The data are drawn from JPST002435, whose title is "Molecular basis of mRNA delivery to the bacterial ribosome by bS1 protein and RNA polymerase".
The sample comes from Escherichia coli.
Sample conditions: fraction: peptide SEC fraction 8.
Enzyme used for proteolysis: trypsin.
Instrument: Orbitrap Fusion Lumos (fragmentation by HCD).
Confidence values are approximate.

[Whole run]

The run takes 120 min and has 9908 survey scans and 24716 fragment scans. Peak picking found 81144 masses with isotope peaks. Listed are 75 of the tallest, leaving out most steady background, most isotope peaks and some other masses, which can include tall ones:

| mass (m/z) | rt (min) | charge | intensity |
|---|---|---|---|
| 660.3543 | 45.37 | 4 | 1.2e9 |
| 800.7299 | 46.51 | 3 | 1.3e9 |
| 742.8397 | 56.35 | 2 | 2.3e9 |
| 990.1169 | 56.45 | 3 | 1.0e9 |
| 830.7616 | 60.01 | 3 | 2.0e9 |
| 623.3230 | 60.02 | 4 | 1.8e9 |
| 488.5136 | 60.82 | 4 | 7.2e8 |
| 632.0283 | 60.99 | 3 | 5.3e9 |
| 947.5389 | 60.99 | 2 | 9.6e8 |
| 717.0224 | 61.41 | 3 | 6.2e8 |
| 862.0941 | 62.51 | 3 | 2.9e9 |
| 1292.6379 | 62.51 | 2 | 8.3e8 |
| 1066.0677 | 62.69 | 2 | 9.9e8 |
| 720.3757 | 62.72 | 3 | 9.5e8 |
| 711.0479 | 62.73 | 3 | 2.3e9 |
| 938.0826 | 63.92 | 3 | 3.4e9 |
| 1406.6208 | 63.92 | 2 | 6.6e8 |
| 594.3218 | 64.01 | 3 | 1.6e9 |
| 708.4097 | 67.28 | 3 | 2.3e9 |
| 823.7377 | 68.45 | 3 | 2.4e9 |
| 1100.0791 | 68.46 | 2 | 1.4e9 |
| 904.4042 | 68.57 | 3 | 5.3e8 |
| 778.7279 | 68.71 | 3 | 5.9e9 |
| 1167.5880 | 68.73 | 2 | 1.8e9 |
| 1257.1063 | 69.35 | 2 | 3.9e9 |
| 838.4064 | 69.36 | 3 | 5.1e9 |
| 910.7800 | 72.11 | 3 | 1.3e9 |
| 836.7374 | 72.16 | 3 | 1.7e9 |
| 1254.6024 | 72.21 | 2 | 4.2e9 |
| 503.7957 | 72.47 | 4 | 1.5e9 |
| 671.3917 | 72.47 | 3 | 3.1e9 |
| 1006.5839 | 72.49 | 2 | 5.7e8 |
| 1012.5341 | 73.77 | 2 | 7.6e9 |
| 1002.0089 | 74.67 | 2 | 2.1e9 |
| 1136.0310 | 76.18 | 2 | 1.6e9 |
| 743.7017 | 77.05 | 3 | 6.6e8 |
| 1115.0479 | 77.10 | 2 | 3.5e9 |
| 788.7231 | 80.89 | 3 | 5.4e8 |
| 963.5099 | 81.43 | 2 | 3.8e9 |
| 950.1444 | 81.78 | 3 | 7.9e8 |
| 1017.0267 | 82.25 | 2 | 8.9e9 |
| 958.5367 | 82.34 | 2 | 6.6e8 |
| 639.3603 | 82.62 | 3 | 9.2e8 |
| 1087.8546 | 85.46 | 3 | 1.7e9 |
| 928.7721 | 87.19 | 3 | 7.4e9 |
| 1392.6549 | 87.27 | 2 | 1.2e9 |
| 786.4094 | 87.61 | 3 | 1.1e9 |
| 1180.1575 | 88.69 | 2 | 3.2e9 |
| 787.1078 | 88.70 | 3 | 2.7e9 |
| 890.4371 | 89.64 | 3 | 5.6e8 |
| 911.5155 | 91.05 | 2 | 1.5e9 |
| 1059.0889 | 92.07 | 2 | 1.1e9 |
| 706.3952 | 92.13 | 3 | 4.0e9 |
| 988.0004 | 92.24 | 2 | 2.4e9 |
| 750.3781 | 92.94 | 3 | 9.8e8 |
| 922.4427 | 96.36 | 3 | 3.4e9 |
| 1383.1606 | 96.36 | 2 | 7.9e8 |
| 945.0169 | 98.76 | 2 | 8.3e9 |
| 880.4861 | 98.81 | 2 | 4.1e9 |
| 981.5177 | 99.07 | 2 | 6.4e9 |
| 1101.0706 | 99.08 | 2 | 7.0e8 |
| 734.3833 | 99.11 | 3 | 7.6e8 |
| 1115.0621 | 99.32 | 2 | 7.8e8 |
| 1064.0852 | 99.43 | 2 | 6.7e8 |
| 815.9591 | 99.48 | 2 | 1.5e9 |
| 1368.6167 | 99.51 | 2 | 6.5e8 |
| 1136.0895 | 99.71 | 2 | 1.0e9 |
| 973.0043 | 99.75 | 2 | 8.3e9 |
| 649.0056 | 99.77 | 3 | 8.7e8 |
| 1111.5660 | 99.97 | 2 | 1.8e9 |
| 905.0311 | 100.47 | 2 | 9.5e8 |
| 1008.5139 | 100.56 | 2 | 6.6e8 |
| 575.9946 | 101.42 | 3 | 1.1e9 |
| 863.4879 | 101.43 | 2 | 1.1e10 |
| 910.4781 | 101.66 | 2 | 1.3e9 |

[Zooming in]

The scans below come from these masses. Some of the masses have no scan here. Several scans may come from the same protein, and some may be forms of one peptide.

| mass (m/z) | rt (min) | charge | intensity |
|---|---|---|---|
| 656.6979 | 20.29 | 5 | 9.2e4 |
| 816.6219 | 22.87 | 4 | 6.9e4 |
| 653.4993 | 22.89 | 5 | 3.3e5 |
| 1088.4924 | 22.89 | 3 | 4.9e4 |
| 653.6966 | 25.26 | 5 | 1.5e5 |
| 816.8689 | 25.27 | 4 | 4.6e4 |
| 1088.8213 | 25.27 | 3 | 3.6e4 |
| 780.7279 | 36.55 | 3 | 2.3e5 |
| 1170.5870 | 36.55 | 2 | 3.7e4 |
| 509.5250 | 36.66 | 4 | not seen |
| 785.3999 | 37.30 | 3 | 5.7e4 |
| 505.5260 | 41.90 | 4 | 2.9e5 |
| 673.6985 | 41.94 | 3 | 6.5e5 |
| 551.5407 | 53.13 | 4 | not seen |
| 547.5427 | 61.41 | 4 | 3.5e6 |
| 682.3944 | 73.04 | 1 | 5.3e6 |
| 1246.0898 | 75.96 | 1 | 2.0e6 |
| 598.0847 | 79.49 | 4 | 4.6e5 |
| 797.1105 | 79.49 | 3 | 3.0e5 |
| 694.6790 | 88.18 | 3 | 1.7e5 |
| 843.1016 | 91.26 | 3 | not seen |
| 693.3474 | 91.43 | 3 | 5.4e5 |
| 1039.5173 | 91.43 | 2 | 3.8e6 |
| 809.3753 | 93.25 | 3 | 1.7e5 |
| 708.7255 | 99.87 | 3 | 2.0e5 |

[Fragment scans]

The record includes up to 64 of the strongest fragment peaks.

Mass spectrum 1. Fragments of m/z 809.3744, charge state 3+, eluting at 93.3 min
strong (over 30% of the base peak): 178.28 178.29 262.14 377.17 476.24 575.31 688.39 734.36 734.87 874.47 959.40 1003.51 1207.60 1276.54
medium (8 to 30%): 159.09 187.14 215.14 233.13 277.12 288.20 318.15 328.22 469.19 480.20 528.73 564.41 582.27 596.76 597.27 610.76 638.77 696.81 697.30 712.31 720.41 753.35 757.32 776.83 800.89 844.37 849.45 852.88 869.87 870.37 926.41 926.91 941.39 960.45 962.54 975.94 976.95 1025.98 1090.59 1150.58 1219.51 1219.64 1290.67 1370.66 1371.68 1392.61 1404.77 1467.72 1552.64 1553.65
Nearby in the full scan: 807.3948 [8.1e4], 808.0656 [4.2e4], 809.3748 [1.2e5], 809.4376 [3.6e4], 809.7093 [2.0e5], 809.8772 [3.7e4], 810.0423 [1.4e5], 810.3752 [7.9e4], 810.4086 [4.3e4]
Assignment: AMHELDFDPYGFEWLVVDDK (0.99)
Source protein: 1,4-alpha-glucan branching enzyme GlgB (glgB, P07762)
Explained peaks: 159.09 -> immonium W; 262.14 -> y2+; 277.12 -> internal FE; 318.15 -> internal PYG; 377.17 -> y3+; 469.19 -> b4+; 476.24 -> y4+; 480.20 -> b8++; 528.73 -> b9++; 575.31 -> y5+; 582.27 -> b5+; 638.77 -> b11++; 688.39 -> y6+; 697.30 -> b6+; 712.31 -> b12++; 734.36 -> y12++; 734.87 -> y12++ isotope; 776.83 -> b13++; 844.37 -> b7+; 869.87 -> b14++; 870.37 -> b14++ isotope; 874.47 -> y7+; 926.41 -> b15++; 941.39 -> b8-H2O+; 959.40 -> b8+; 975.94 -> b16++; 1003.51 -> y8+; 1150.58 -> y9+; 1207.60 -> y10+; 1219.51 -> b10+; 1276.54 -> b11+; 1370.66 -> y11+; 1371.68 -> y11+ isotope; 1467.72 -> y12+; 1552.64 -> b13+; 1553.65 -> b13+ isotope

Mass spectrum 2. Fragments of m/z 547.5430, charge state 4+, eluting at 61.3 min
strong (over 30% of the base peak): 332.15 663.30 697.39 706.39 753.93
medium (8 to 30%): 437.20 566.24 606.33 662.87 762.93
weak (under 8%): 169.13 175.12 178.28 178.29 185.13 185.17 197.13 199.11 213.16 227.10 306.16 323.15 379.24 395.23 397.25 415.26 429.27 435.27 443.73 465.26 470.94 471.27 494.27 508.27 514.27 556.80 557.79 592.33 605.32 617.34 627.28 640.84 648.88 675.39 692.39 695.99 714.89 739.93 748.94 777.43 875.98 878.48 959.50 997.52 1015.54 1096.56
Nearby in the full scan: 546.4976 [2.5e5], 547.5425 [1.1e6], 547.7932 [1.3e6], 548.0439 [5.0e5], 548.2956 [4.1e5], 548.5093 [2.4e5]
Assignment: IAIHLNDTHPVLSIPEMMR (0.99)
Source protein: Glycogen phosphorylase (glgP, P0AC86)
Explained peaks: 169.13 -> internal PV-CO; 175.12 -> y1+; 185.13 -> b2+; 185.17 -> internal VL-CO; 197.13 -> internal PV; 199.11 -> internal PE-CO; 213.16 -> internal VL; 227.10 -> internal PE; 306.16 -> y2+; 323.15 -> y5-H2O++; 332.15 -> y5++; 397.25 -> internal PVLS; 435.27 -> b4+; 437.20 -> y3+; 471.27 -> b13+++; 508.27 -> b9++; 556.80 -> b10++; 566.24 -> y4+; 606.33 -> b11++; 662.87 -> b12++; 663.30 -> y5+; 697.39 -> b13-H2O++; 706.39 -> b13++; 753.93 -> b14-H2O++; 762.93 -> b14++; 777.43 -> b7+; 875.98 -> b16++; 878.48 -> b8+; 997.52 -> b9-H2O+; 1015.54 -> b9+

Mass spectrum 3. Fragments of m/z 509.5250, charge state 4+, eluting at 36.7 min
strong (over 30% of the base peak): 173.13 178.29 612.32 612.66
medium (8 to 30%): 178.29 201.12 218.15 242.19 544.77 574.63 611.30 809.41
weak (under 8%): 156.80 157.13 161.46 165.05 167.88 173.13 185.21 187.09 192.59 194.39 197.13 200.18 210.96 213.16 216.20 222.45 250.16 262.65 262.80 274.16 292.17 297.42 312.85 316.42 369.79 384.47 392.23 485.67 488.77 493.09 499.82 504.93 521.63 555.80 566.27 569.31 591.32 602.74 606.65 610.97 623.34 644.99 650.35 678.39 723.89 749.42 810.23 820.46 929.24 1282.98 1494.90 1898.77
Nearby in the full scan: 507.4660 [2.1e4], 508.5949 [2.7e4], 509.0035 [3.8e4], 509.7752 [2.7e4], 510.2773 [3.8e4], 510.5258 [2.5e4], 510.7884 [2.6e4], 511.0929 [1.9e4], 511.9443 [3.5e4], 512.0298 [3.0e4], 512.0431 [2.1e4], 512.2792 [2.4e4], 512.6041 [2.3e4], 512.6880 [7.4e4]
Assignment: SLIM[Oxidation]QYKPTHAAVVFDAK (0.90)
Source protein: DNA polymerase I (polA, P00582)
Explained peaks: 173.13 -> a2+; 201.12 -> b2+; 218.15 -> y2+; 569.31 -> y11-H2O++; 574.63 -> y15+++; 606.65 -> b16+++; 612.32 -> y16+++; 612.66 -> y16+++ isotope; 678.39 -> y6+; 723.89 -> y13++; 749.42 -> y7+; 820.46 -> y8+

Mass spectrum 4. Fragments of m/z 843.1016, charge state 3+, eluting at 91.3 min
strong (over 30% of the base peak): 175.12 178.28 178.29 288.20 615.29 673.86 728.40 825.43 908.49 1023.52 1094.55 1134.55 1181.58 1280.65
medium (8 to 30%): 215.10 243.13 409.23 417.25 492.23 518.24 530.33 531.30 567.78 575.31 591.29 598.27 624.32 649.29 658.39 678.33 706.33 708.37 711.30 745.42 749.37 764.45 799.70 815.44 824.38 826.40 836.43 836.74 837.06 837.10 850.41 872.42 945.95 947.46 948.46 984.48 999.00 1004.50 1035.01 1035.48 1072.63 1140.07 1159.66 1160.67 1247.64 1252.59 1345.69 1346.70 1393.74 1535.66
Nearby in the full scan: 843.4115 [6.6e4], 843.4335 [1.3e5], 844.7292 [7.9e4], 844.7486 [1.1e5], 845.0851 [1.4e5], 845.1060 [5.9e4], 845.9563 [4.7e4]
Assignment: QAFIAPEDYVIVSADYSQIELR (0.99)
Source protein: DNA polymerase I (polA, P00582)
Explained peaks: 175.12 -> y1+; 243.13 -> internal IE; 288.20 -> y2+; 417.25 -> y3+; 530.33 -> y4+; 531.30 -> b5+; 591.29 -> y10++; 658.39 -> y5+; 728.40 -> y6-NH3+; 745.42 -> y6+; 837.10 -> precursor-H2O+++; 872.42 -> b8+; 908.49 -> y7+; 999.00 -> y17++; 1023.52 -> y8+; 1035.48 -> b9+; 1094.55 -> y9+; 1134.55 -> b10+; 1181.58 -> y10+; 1247.64 -> b11+; 1280.65 -> y11+; 1346.70 -> b12+; 1393.74 -> y12+

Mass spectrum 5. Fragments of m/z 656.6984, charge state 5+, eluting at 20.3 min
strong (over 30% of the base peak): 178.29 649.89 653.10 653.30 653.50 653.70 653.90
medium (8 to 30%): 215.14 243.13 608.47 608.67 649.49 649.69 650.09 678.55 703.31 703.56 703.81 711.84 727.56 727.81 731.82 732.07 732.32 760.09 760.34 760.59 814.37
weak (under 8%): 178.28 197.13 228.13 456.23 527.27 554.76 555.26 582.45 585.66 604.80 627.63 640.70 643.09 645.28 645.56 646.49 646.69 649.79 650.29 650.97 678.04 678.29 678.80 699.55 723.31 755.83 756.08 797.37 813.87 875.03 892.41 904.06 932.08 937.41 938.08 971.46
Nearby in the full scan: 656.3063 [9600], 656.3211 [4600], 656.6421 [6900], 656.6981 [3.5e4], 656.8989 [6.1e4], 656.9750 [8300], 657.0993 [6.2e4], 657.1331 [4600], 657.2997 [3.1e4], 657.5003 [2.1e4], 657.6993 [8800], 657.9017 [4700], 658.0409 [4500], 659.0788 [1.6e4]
Assignment: EILNTDSM[Oxidation]HYHGSNAGNGGTVHSDEIASHGR (0.90)
Source protein: 1,4-alpha-glucan branching enzyme GlgB (glgB, P07762)
Explained peaks: 215.14 -> a2+; 243.13 -> b2+; 456.23 -> y4+; 527.27 -> y5+; 554.76 -> y10++; 555.26 -> y10++ isotope; 585.66 -> y28^5; 653.10 -> precursor-H2O^5; 653.30 -> precursor-NH3^5; 653.50 -> precursor-NH3^5 isotope; 653.70 -> precursor-NH3^5 2nd isotope; 653.90 -> precursor-NH3^5 3rd isotope; 711.84 -> y14++; 797.37 -> y16++; 937.41 -> y27+++; 971.46 -> y9+

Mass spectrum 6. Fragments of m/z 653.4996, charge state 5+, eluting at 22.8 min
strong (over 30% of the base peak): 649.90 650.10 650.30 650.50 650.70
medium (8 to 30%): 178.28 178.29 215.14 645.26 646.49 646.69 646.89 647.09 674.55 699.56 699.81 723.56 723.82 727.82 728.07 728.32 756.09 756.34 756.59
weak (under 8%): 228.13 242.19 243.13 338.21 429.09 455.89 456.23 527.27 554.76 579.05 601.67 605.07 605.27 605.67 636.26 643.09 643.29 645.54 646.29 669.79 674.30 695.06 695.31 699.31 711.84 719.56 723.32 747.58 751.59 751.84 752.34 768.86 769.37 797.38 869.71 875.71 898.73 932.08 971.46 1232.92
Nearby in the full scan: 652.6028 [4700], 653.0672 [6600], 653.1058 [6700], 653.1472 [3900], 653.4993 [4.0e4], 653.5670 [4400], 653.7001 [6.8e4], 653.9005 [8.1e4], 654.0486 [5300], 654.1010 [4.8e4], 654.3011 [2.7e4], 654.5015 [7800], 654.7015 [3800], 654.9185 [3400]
Against scan 5, the neutral mass is about 15.99 Da lighter. Recurring here: that scan's b2+, y4+, y5+, y9+, y10++, y14++ and y16++. Moved by the same mass, divided by the ion's charge: scan 5's y27+++ to 932.08.
Assignment: EILNTDSMHYHGSNAGNGGTVHSDEIASHGR (0.90)
Source protein: 1,4-alpha-glucan branching enzyme GlgB (glgB, P07762)
Explained peaks: 215.14 -> a2+; 243.13 -> b2+; 338.21 -> b3-H2O+; 455.89 -> y13+++; 456.23 -> y4+; 527.27 -> y5+; 554.76 -> y10++; 605.07 -> y29^5; 605.27 -> y29^5 isotope; 649.90 -> precursor-H2O^5; 650.10 -> precursor-NH3^5; 650.30 -> precursor-NH3^5 isotope; 650.50 -> precursor-NH3^5 2nd isotope; 650.70 -> precursor-NH3^5 3rd isotope; 699.81 -> b12++; 711.84 -> y14++; 756.34 -> b7-NH3+; 768.86 -> y15++; 769.37 -> y15++ isotope; 797.38 -> y16++; 932.08 -> y27+++; 971.46 -> y9+

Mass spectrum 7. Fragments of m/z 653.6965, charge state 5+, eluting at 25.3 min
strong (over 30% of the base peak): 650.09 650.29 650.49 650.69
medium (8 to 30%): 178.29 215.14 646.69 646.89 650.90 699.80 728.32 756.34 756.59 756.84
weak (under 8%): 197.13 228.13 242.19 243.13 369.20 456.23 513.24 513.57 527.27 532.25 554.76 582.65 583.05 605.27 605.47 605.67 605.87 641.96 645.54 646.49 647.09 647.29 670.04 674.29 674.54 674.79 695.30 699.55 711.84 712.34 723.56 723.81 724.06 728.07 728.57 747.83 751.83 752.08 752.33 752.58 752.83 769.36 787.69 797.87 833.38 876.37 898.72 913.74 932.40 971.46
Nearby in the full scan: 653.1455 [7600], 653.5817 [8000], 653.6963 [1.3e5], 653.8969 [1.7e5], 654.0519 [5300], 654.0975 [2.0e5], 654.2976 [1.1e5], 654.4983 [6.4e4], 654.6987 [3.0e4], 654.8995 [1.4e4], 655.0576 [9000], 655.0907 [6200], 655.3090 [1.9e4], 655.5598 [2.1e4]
Relative to scan 6, this peptide measures about 0.98 Da heavier. Shared peaks include scan 6's b2+, b12++, y4+, y5+, y9+, y10++ and y14++. Shifted by that mass, divided by the ion's charge: scan 6's y15++ to 769.36, y16++ to 797.87, y27+++ to 932.40, y29^5 to 605.27.
Assignment: EILNTDSMHYHGSNAGN[Deamidated]GGTVHSDEIASHGR (0.95)
Source protein: 1,4-alpha-glucan branching enzyme GlgB (glgB, P07762)
Explained peaks: 215.14 -> a2+; 228.13 -> internal LN; 243.13 -> b2+; 369.20 -> y3+; 456.23 -> y4+; 513.24 -> y15+++; 513.57 -> y15+++ isotope; 527.27 -> y5+; 532.25 -> y16+++; 554.76 -> y10++; 582.65 -> y28^5; 605.27 -> y29^5; 605.47 -> y29^5 isotope; 605.67 -> y29^5 2nd isotope; 605.87 -> y29^5 3rd isotope; 641.96 -> y20+++; 650.09 -> precursor-H2O^5; 650.29 -> precursor-NH3^5; 650.49 -> precursor-NH3^5 isotope; 650.69 -> precursor-NH3^5 2nd isotope; 650.90 -> precursor-NH3^5 3rd isotope; 699.80 -> b12++; 711.84 -> y14++; 712.34 -> y14++ isotope; 769.36 -> y15++; 787.69 -> y23+++; 797.87 -> y16++; 833.38 -> y17++; 898.72 -> y26+++; 932.40 -> y27+++; 971.46 -> y9+

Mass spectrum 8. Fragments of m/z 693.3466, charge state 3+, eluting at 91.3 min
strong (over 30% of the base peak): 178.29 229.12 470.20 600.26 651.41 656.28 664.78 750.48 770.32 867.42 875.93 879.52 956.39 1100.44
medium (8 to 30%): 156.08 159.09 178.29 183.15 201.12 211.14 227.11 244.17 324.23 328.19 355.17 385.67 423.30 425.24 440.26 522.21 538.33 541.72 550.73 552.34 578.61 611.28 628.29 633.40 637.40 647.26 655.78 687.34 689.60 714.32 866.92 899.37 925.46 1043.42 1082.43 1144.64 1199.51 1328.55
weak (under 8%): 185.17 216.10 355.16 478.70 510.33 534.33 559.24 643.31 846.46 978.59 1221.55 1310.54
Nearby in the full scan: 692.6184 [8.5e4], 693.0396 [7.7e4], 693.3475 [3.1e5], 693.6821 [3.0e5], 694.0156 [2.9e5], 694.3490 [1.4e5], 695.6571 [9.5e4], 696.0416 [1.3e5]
Assignment: LDVPLLVEVGSGENWDQAH (0.99)
Source protein: DNA polymerase I (polA, P00582)
Explained peaks: 156.08 -> y1+; 159.09 -> immonium W; 183.15 -> internal PL-CO; 201.12 -> a2+; 211.14 -> internal PL; 227.11 -> y2+; 229.12 -> b2+; 324.23 -> internal PLL; 328.19 -> b3+; 355.17 -> y3+; 385.67 -> y6++; 423.30 -> internal VPLL; 425.24 -> b4+; 470.20 -> y4+; 478.70 -> y8++; 510.33 -> a5+; 522.21 -> y9++; 538.33 -> b5+; 541.72 -> y10-H2O++; 550.73 -> y10++; 552.34 -> internal PLLVE; 600.26 -> y11++; 633.40 -> b6-H2O+; 651.41 -> b6+; 655.78 -> y12-H2O++; 656.28 -> y5+; 664.78 -> y12++; 687.34 -> precursor-H2O+++; 714.32 -> y13++; 750.48 -> b7+; 770.32 -> y6+; 866.92 -> y16-H2O++; 867.42 -> y16-NH3++; 875.93 -> y16++; 879.52 -> b8+; 899.37 -> y7+; 925.46 -> y17++; 956.39 -> y8+; 978.59 -> b9+; 1043.42 -> y9+; 1082.43 -> y10-H2O+; 1100.44 -> y10+; 1199.51 -> y11+; 1310.54 -> y12-H2O+; 1328.55 -> y12+

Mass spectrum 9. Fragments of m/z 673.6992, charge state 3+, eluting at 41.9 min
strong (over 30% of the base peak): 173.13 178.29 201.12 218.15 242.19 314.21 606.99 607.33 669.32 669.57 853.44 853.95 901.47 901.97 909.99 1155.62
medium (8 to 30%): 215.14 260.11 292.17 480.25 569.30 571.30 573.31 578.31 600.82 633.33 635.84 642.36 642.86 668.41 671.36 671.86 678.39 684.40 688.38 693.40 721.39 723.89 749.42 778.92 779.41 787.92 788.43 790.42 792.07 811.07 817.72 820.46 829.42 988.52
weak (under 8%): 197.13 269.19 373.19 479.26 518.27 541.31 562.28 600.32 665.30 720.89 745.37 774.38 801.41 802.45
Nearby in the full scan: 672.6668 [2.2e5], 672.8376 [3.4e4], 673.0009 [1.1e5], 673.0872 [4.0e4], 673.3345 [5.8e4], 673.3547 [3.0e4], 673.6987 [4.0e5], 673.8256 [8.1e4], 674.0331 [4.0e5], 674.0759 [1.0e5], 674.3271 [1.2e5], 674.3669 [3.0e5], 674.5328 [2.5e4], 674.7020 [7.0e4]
Relative to scan 3, the neutral mass is about 16.00 Da lighter. The peaks in common include scan 3's b2+, y2+, y6+, y7+, y8+ and y13++. Moved by the same mass, divided by the ion's charge: that scan's y15+++ to 569.30, y16+++ to 606.99.
Assignment: SLIMQYKPTHAAVVFDAK (0.99)
Source protein: DNA polymerase I (polA, P00582)
Explained peaks: 173.13 -> a2+; 201.12 -> b2+; 218.15 -> y2+; 260.11 -> internal MQ; 292.17 -> internal YK; 314.21 -> b3+; 373.19 -> internal IMQ; 479.26 -> y9++; 480.25 -> y4+; 562.28 -> y5-NH3+; 569.30 -> y15+++; 573.31 -> b5+; 578.31 -> y11++; 600.32 -> b10++; 606.99 -> y16+++; 607.33 -> y16+++ isotope; 635.84 -> b11++; 642.36 -> y12++; 642.86 -> y12++ isotope; 671.36 -> b12++; 671.86 -> b12++ isotope; 678.39 -> y6+; 720.89 -> b13++; 721.39 -> b13++ isotope; 723.89 -> y13++; 749.42 -> y7+; 778.92 -> y14-H2O++; 779.41 -> y14-NH3++; 787.92 -> y14++; 788.43 -> y14++ isotope; 802.45 -> y8-H2O+; 820.46 -> y8+; 853.44 -> y15++; 853.95 -> y15++ isotope; 901.47 -> b16++; 901.97 -> b16++ isotope; 909.99 -> y16++; 1155.62 -> y11+

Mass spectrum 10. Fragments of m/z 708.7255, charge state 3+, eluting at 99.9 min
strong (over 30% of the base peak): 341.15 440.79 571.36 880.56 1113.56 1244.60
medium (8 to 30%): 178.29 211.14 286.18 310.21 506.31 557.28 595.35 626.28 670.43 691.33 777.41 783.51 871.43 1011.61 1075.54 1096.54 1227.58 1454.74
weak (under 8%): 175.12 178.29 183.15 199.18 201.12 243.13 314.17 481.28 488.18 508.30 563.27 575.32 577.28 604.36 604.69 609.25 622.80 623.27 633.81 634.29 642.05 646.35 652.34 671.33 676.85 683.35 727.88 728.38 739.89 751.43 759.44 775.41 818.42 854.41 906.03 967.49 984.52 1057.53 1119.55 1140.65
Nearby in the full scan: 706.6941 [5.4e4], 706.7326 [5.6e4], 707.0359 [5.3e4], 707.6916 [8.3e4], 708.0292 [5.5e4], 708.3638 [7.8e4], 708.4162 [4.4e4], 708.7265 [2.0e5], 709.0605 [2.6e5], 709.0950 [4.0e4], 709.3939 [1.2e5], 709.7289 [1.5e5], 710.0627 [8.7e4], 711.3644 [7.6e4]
Assignment: GPLNVFENIEMPLVPVLSR (0.99)
Source protein: DNA polymerase I (polA, P00582)
Explained peaks: 175.12 -> y1+; 183.15 -> internal PL-CO; 201.12 -> internal LS; 211.14 -> internal PL; 243.13 -> internal IE; 286.18 -> y5++; 310.21 -> internal PLV; 440.79 -> y8++; 481.28 -> b5+; 506.31 -> y9++; 571.36 -> y5+; 670.43 -> y6+; 783.51 -> y7+; 854.41 -> b8-NH3+; 871.43 -> b8+; 880.56 -> y8+; 967.49 -> b9-NH3+; 984.52 -> b9+; 1011.61 -> y9+; 1096.54 -> b10-NH3+; 1113.56 -> b10+; 1140.65 -> y10+; 1227.58 -> b11-NH3+; 1244.60 -> b11+; 1454.74 -> b13+

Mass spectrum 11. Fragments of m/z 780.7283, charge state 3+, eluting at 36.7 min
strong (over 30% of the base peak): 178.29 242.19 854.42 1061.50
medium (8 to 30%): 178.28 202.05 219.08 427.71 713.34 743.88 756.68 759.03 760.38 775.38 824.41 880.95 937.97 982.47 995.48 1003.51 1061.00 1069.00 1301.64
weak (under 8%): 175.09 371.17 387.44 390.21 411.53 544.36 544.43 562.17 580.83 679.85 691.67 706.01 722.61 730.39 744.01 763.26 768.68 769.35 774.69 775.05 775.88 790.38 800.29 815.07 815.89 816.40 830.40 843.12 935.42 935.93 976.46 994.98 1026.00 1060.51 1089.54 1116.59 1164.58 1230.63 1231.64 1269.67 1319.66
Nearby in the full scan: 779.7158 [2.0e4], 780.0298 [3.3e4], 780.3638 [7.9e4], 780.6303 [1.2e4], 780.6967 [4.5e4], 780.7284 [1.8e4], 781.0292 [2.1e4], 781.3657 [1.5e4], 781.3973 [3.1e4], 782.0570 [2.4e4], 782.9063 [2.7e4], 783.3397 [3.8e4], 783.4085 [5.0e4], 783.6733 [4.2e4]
Assignment: GKGTVSTESGVLNQQPYGFNTR (0.90)
Source protein: Peroxiredoxin OsmC (osmC, P0C0L2)
Explained peaks: 371.17 -> internal NQQ; 390.21 -> y3+; 427.71 -> y7++; 679.85 -> b14++; 743.88 -> b15++; 775.05 -> precursor-NH3+++; 854.42 -> y7+; 982.47 -> y8+; 1003.51 -> b11+; 1116.59 -> b12+; 1230.63 -> b13+; 1231.64 -> b13+ isotope; 1319.66 -> y11-H2O+

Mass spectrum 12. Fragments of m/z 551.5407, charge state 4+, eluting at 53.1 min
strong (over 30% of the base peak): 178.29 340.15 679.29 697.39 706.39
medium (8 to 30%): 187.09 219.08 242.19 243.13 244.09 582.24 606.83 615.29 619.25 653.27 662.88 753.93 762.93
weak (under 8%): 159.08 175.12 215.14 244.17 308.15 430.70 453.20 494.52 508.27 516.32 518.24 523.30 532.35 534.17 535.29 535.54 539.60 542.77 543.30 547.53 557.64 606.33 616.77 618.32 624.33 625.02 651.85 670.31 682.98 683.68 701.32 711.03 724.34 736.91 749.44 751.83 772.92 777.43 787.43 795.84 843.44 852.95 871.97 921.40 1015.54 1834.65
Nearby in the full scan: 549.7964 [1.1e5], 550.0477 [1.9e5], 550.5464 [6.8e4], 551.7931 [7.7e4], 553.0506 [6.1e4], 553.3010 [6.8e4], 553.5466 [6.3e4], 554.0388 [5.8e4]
Compared with scan 2, the neutral mass is about 15.99 Da heavier. Shared peaks include that scan's b7+, b9+, b9++, b11++, b12++, b13++, b14++ and y1+. Moved by the same mass, divided by the ion's charge: scan 2's y3+ to 453.20, y4+ to 582.24, y5+ to 679.29, y5++ to 340.15.
Assignment: IAIHLNDTHPVLSIPEMM[Oxidation]R (0.50) / IAIHLNDTHPVLSIPEM[Oxidation]MR (0.45)
Source protein: Glycogen phosphorylase (glgP, P0AC86)
Explained peaks (best match): 175.12 -> y1+; 308.15 -> y5-CH4SO++; 340.15 -> y5++; 453.20 -> y3+; 508.27 -> b9++; 518.24 -> y4-CH4SO+; 582.24 -> y4+; 606.33 -> b11++; 606.83 -> b11++ isotope; 615.29 -> y5-CH4SO+; 662.88 -> b12++; 679.29 -> y5+; 697.39 -> b13-H2O++; 706.39 -> b13++; 749.44 -> a7+; 753.93 -> b14-H2O++; 762.93 -> b14++; 777.43 -> b7+; 1015.54 -> b9+

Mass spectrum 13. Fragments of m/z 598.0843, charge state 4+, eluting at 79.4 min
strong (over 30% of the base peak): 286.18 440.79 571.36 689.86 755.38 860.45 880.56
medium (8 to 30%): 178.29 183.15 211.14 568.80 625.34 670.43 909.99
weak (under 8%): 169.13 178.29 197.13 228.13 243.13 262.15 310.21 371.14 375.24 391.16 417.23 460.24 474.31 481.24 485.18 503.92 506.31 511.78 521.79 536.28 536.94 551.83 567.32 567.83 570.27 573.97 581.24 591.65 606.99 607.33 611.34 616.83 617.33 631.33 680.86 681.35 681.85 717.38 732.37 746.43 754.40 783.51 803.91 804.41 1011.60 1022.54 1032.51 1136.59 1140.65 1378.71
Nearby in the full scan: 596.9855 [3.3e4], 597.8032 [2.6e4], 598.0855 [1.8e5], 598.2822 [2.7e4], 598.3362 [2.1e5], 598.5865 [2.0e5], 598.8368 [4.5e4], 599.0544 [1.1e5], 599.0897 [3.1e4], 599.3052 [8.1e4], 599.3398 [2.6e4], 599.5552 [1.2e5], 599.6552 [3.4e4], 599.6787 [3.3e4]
Against scan 10, this peptide measures about 265.15 Da heavier. The peaks in common include that scan's y5++, y6+, y7+, y8+, y8++, y9+, y9++ and y10+. Shifted by that mass: that scan's b5+ to 746.43 (b7+ here), b8+ to 1136.59 (b10+ here), b10+ to 1378.71 (b12+ here).
Assignment: HKGPLNVFENIEMPLVPVLSR (0.99)
Source protein: DNA polymerase I (polA, P00582)
Explained peaks: 169.13 -> internal VP-CO; 183.15 -> internal PL-CO; 197.13 -> internal VP; 211.14 -> internal PL; 228.13 -> internal LN; 243.13 -> internal IE; 262.15 -> y2+; 286.18 -> y5++; 310.21 -> internal PLV; 375.24 -> y3+; 391.16 -> internal FEN; 417.23 -> b11+++; 440.79 -> y8++; 460.24 -> b12+++; 474.31 -> y4+; 503.92 -> b13+++; 506.31 -> y9++; 511.78 -> b9++; 536.28 -> b14+++; 568.80 -> b10++; 571.36 -> y5+; 573.97 -> b15+++; 606.99 -> b16+++; 607.33 -> b16+++ isotope; 616.83 -> b11-NH3++; 617.33 -> b11-NH3++ isotope; 625.34 -> b11++; 670.43 -> y6+; 681.35 -> b12-NH3++; 681.85 -> b12-NH3++ isotope; 689.86 -> b12++; 746.43 -> b7+; 755.38 -> b13++; 783.51 -> y7+; 803.91 -> b14++; 804.41 -> b14++ isotope; 860.45 -> b15++; 880.56 -> y8+; 909.99 -> b16++; 1011.60 -> y9+; 1022.54 -> b9+; 1136.59 -> b10+; 1140.65 -> y10+; 1378.71 -> b12+

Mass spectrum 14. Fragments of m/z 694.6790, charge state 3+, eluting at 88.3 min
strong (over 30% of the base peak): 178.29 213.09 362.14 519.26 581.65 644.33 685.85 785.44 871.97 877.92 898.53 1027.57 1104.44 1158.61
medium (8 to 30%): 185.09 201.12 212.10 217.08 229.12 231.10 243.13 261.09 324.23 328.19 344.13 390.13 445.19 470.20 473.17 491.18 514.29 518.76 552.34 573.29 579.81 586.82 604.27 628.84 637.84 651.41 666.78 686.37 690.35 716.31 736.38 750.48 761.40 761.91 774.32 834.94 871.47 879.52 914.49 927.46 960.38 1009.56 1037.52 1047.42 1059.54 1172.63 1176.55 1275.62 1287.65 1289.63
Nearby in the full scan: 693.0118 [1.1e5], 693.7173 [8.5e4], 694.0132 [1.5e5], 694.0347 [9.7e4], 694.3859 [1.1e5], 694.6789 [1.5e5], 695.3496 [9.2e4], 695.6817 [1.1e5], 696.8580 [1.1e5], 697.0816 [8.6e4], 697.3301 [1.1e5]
Compared with scan 8, the neutral mass is about 4.00 Da heavier. The peaks in common include scan 8's b2+, b3+, b6+, b7+, b8+ and y4+. Shifted by that mass, divided by the ion's charge: scan 8's y6+ to 774.32, y8+ to 960.38, y9+ to 1047.42, y10+ to 1104.44, y12++ to 666.78.
Assignment: LDVPLLVEVGSGENW[Trp->Kynurenin]DQAH (0.85)
Source protein: DNA polymerase I (polA, P00582)
Explained peaks: 201.12 -> a2+; 229.12 -> b2+; 324.23 -> internal PLL; 328.19 -> b3+; 470.20 -> y4+; 552.34 -> internal PLLVE; 651.41 -> b6+; 666.78 -> y12++; 716.31 -> y13++; 750.48 -> b7+; 774.32 -> y6+; 877.92 -> y16++; 879.52 -> b8+; 927.46 -> y17++; 960.38 -> y8+; 1047.42 -> y9+; 1104.44 -> y10+

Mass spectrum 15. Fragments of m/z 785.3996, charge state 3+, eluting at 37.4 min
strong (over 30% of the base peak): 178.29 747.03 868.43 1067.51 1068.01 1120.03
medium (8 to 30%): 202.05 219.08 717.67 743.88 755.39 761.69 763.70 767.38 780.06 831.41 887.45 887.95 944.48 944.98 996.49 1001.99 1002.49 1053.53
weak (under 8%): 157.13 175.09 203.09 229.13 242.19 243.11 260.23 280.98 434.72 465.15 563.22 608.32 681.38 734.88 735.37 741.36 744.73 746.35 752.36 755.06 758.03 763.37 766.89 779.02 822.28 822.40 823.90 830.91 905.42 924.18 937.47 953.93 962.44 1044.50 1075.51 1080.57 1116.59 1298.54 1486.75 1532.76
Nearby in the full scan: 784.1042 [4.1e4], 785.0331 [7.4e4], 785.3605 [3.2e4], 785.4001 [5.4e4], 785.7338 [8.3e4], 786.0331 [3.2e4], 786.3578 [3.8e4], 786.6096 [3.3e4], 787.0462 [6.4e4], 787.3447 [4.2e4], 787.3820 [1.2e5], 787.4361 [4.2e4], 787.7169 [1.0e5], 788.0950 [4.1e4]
Assignment: GKGTVSTESGVLNQQPYGFNTR[Methyl] (0.35)
Source protein: Peroxiredoxin OsmC (osmC, P0C0L2), if the peptide is right
Explained peaks: 434.72 -> y7++; 608.32 -> y5+; 734.88 -> b15-H2O++; 735.37 -> b15-NH3++; 743.88 -> b15++; 868.43 -> y7+; 996.49 -> y8+; 1116.59 -> b12+; 1486.75 -> b15+

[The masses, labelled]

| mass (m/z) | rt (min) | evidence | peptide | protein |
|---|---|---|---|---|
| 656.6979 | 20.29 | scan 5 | EILNTDSM[Oxidation]HYHGSNAGNGGTVHSDEIASHGR | glgB |
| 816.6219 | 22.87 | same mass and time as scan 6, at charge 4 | EILNTDSMHYHGSNAGNGGTVHSDEIASHGR | glgB |
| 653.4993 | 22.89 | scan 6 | EILNTDSMHYHGSNAGNGGTVHSDEIASHGR | glgB |
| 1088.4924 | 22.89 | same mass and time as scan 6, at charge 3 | EILNTDSMHYHGSNAGNGGTVHSDEIASHGR | glgB |
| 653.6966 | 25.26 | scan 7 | EILNTDSMHYHGSNAGN[Deamidated]GGTVHSDEIASHGR | glgB |
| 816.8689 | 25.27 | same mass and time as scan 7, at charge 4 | EILNTDSMHYHGSNAGN[Deamidated]GGTVHSDEIASHGR | glgB |
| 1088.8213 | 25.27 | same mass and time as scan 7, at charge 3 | EILNTDSMHYHGSNAGN[Deamidated]GGTVHSDEIASHGR | glgB |
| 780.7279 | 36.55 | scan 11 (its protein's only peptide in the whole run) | GKGTVSTESGVLNQQPYGFNTR | osmC (rests on one peptide) |
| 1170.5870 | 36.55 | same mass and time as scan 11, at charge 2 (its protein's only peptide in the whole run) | GKGTVSTESGVLNQQPYGFNTR | osmC (rests on one peptide) |
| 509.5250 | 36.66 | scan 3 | SLIM[Oxidation]QYKPTHAAVVFDAK | polA |
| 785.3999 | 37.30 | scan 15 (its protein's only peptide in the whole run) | GKGTVSTESGVLNQQPYGFNTR[Methyl] (only a guess) | osmC, if the peptide is right (rests on one peptide) |
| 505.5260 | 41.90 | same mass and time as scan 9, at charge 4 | SLIMQYKPTHAAVVFDAK | polA |
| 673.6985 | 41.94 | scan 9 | SLIMQYKPTHAAVVFDAK | polA |
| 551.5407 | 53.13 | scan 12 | IAIHLNDTHPVLSIPEMM[Oxidation]R (site uncertain) | glgP |
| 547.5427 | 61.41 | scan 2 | IAIHLNDTHPVLSIPEMMR | glgP |
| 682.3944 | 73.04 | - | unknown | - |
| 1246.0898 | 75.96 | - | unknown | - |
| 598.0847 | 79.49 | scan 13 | HKGPLNVFENIEMPLVPVLSR | polA |
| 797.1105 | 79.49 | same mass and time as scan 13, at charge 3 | HKGPLNVFENIEMPLVPVLSR | polA |
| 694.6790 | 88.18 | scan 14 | LDVPLLVEVGSGENW[Trp->Kynurenin]DQAH | polA |
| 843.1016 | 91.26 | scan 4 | QAFIAPEDYVIVSADYSQIELR | polA |
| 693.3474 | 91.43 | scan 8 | LDVPLLVEVGSGENWDQAH | polA |
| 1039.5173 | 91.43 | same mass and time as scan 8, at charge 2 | LDVPLLVEVGSGENWDQAH | polA |
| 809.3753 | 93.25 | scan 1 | AMHELDFDPYGFEWLVVDDK | glgB |
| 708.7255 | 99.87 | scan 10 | GPLNVFENIEMPLVPVLSR | polA |

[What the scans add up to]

- Scans 1, 5, 6 and 7: 2 peptides of 1,4-alpha-glucan branching enzyme GlgB (glgB, P07762). These scans cover residues 615-634 and 677-707 of its 728 residues.
- Scans 3, 4, 8, 9, 10, 13 and 14: 5 peptides of DNA polymerase I (polA, P00582). These scans cover residues 48-65, 519-539, 691-712 and 910-928 of its 928 residues.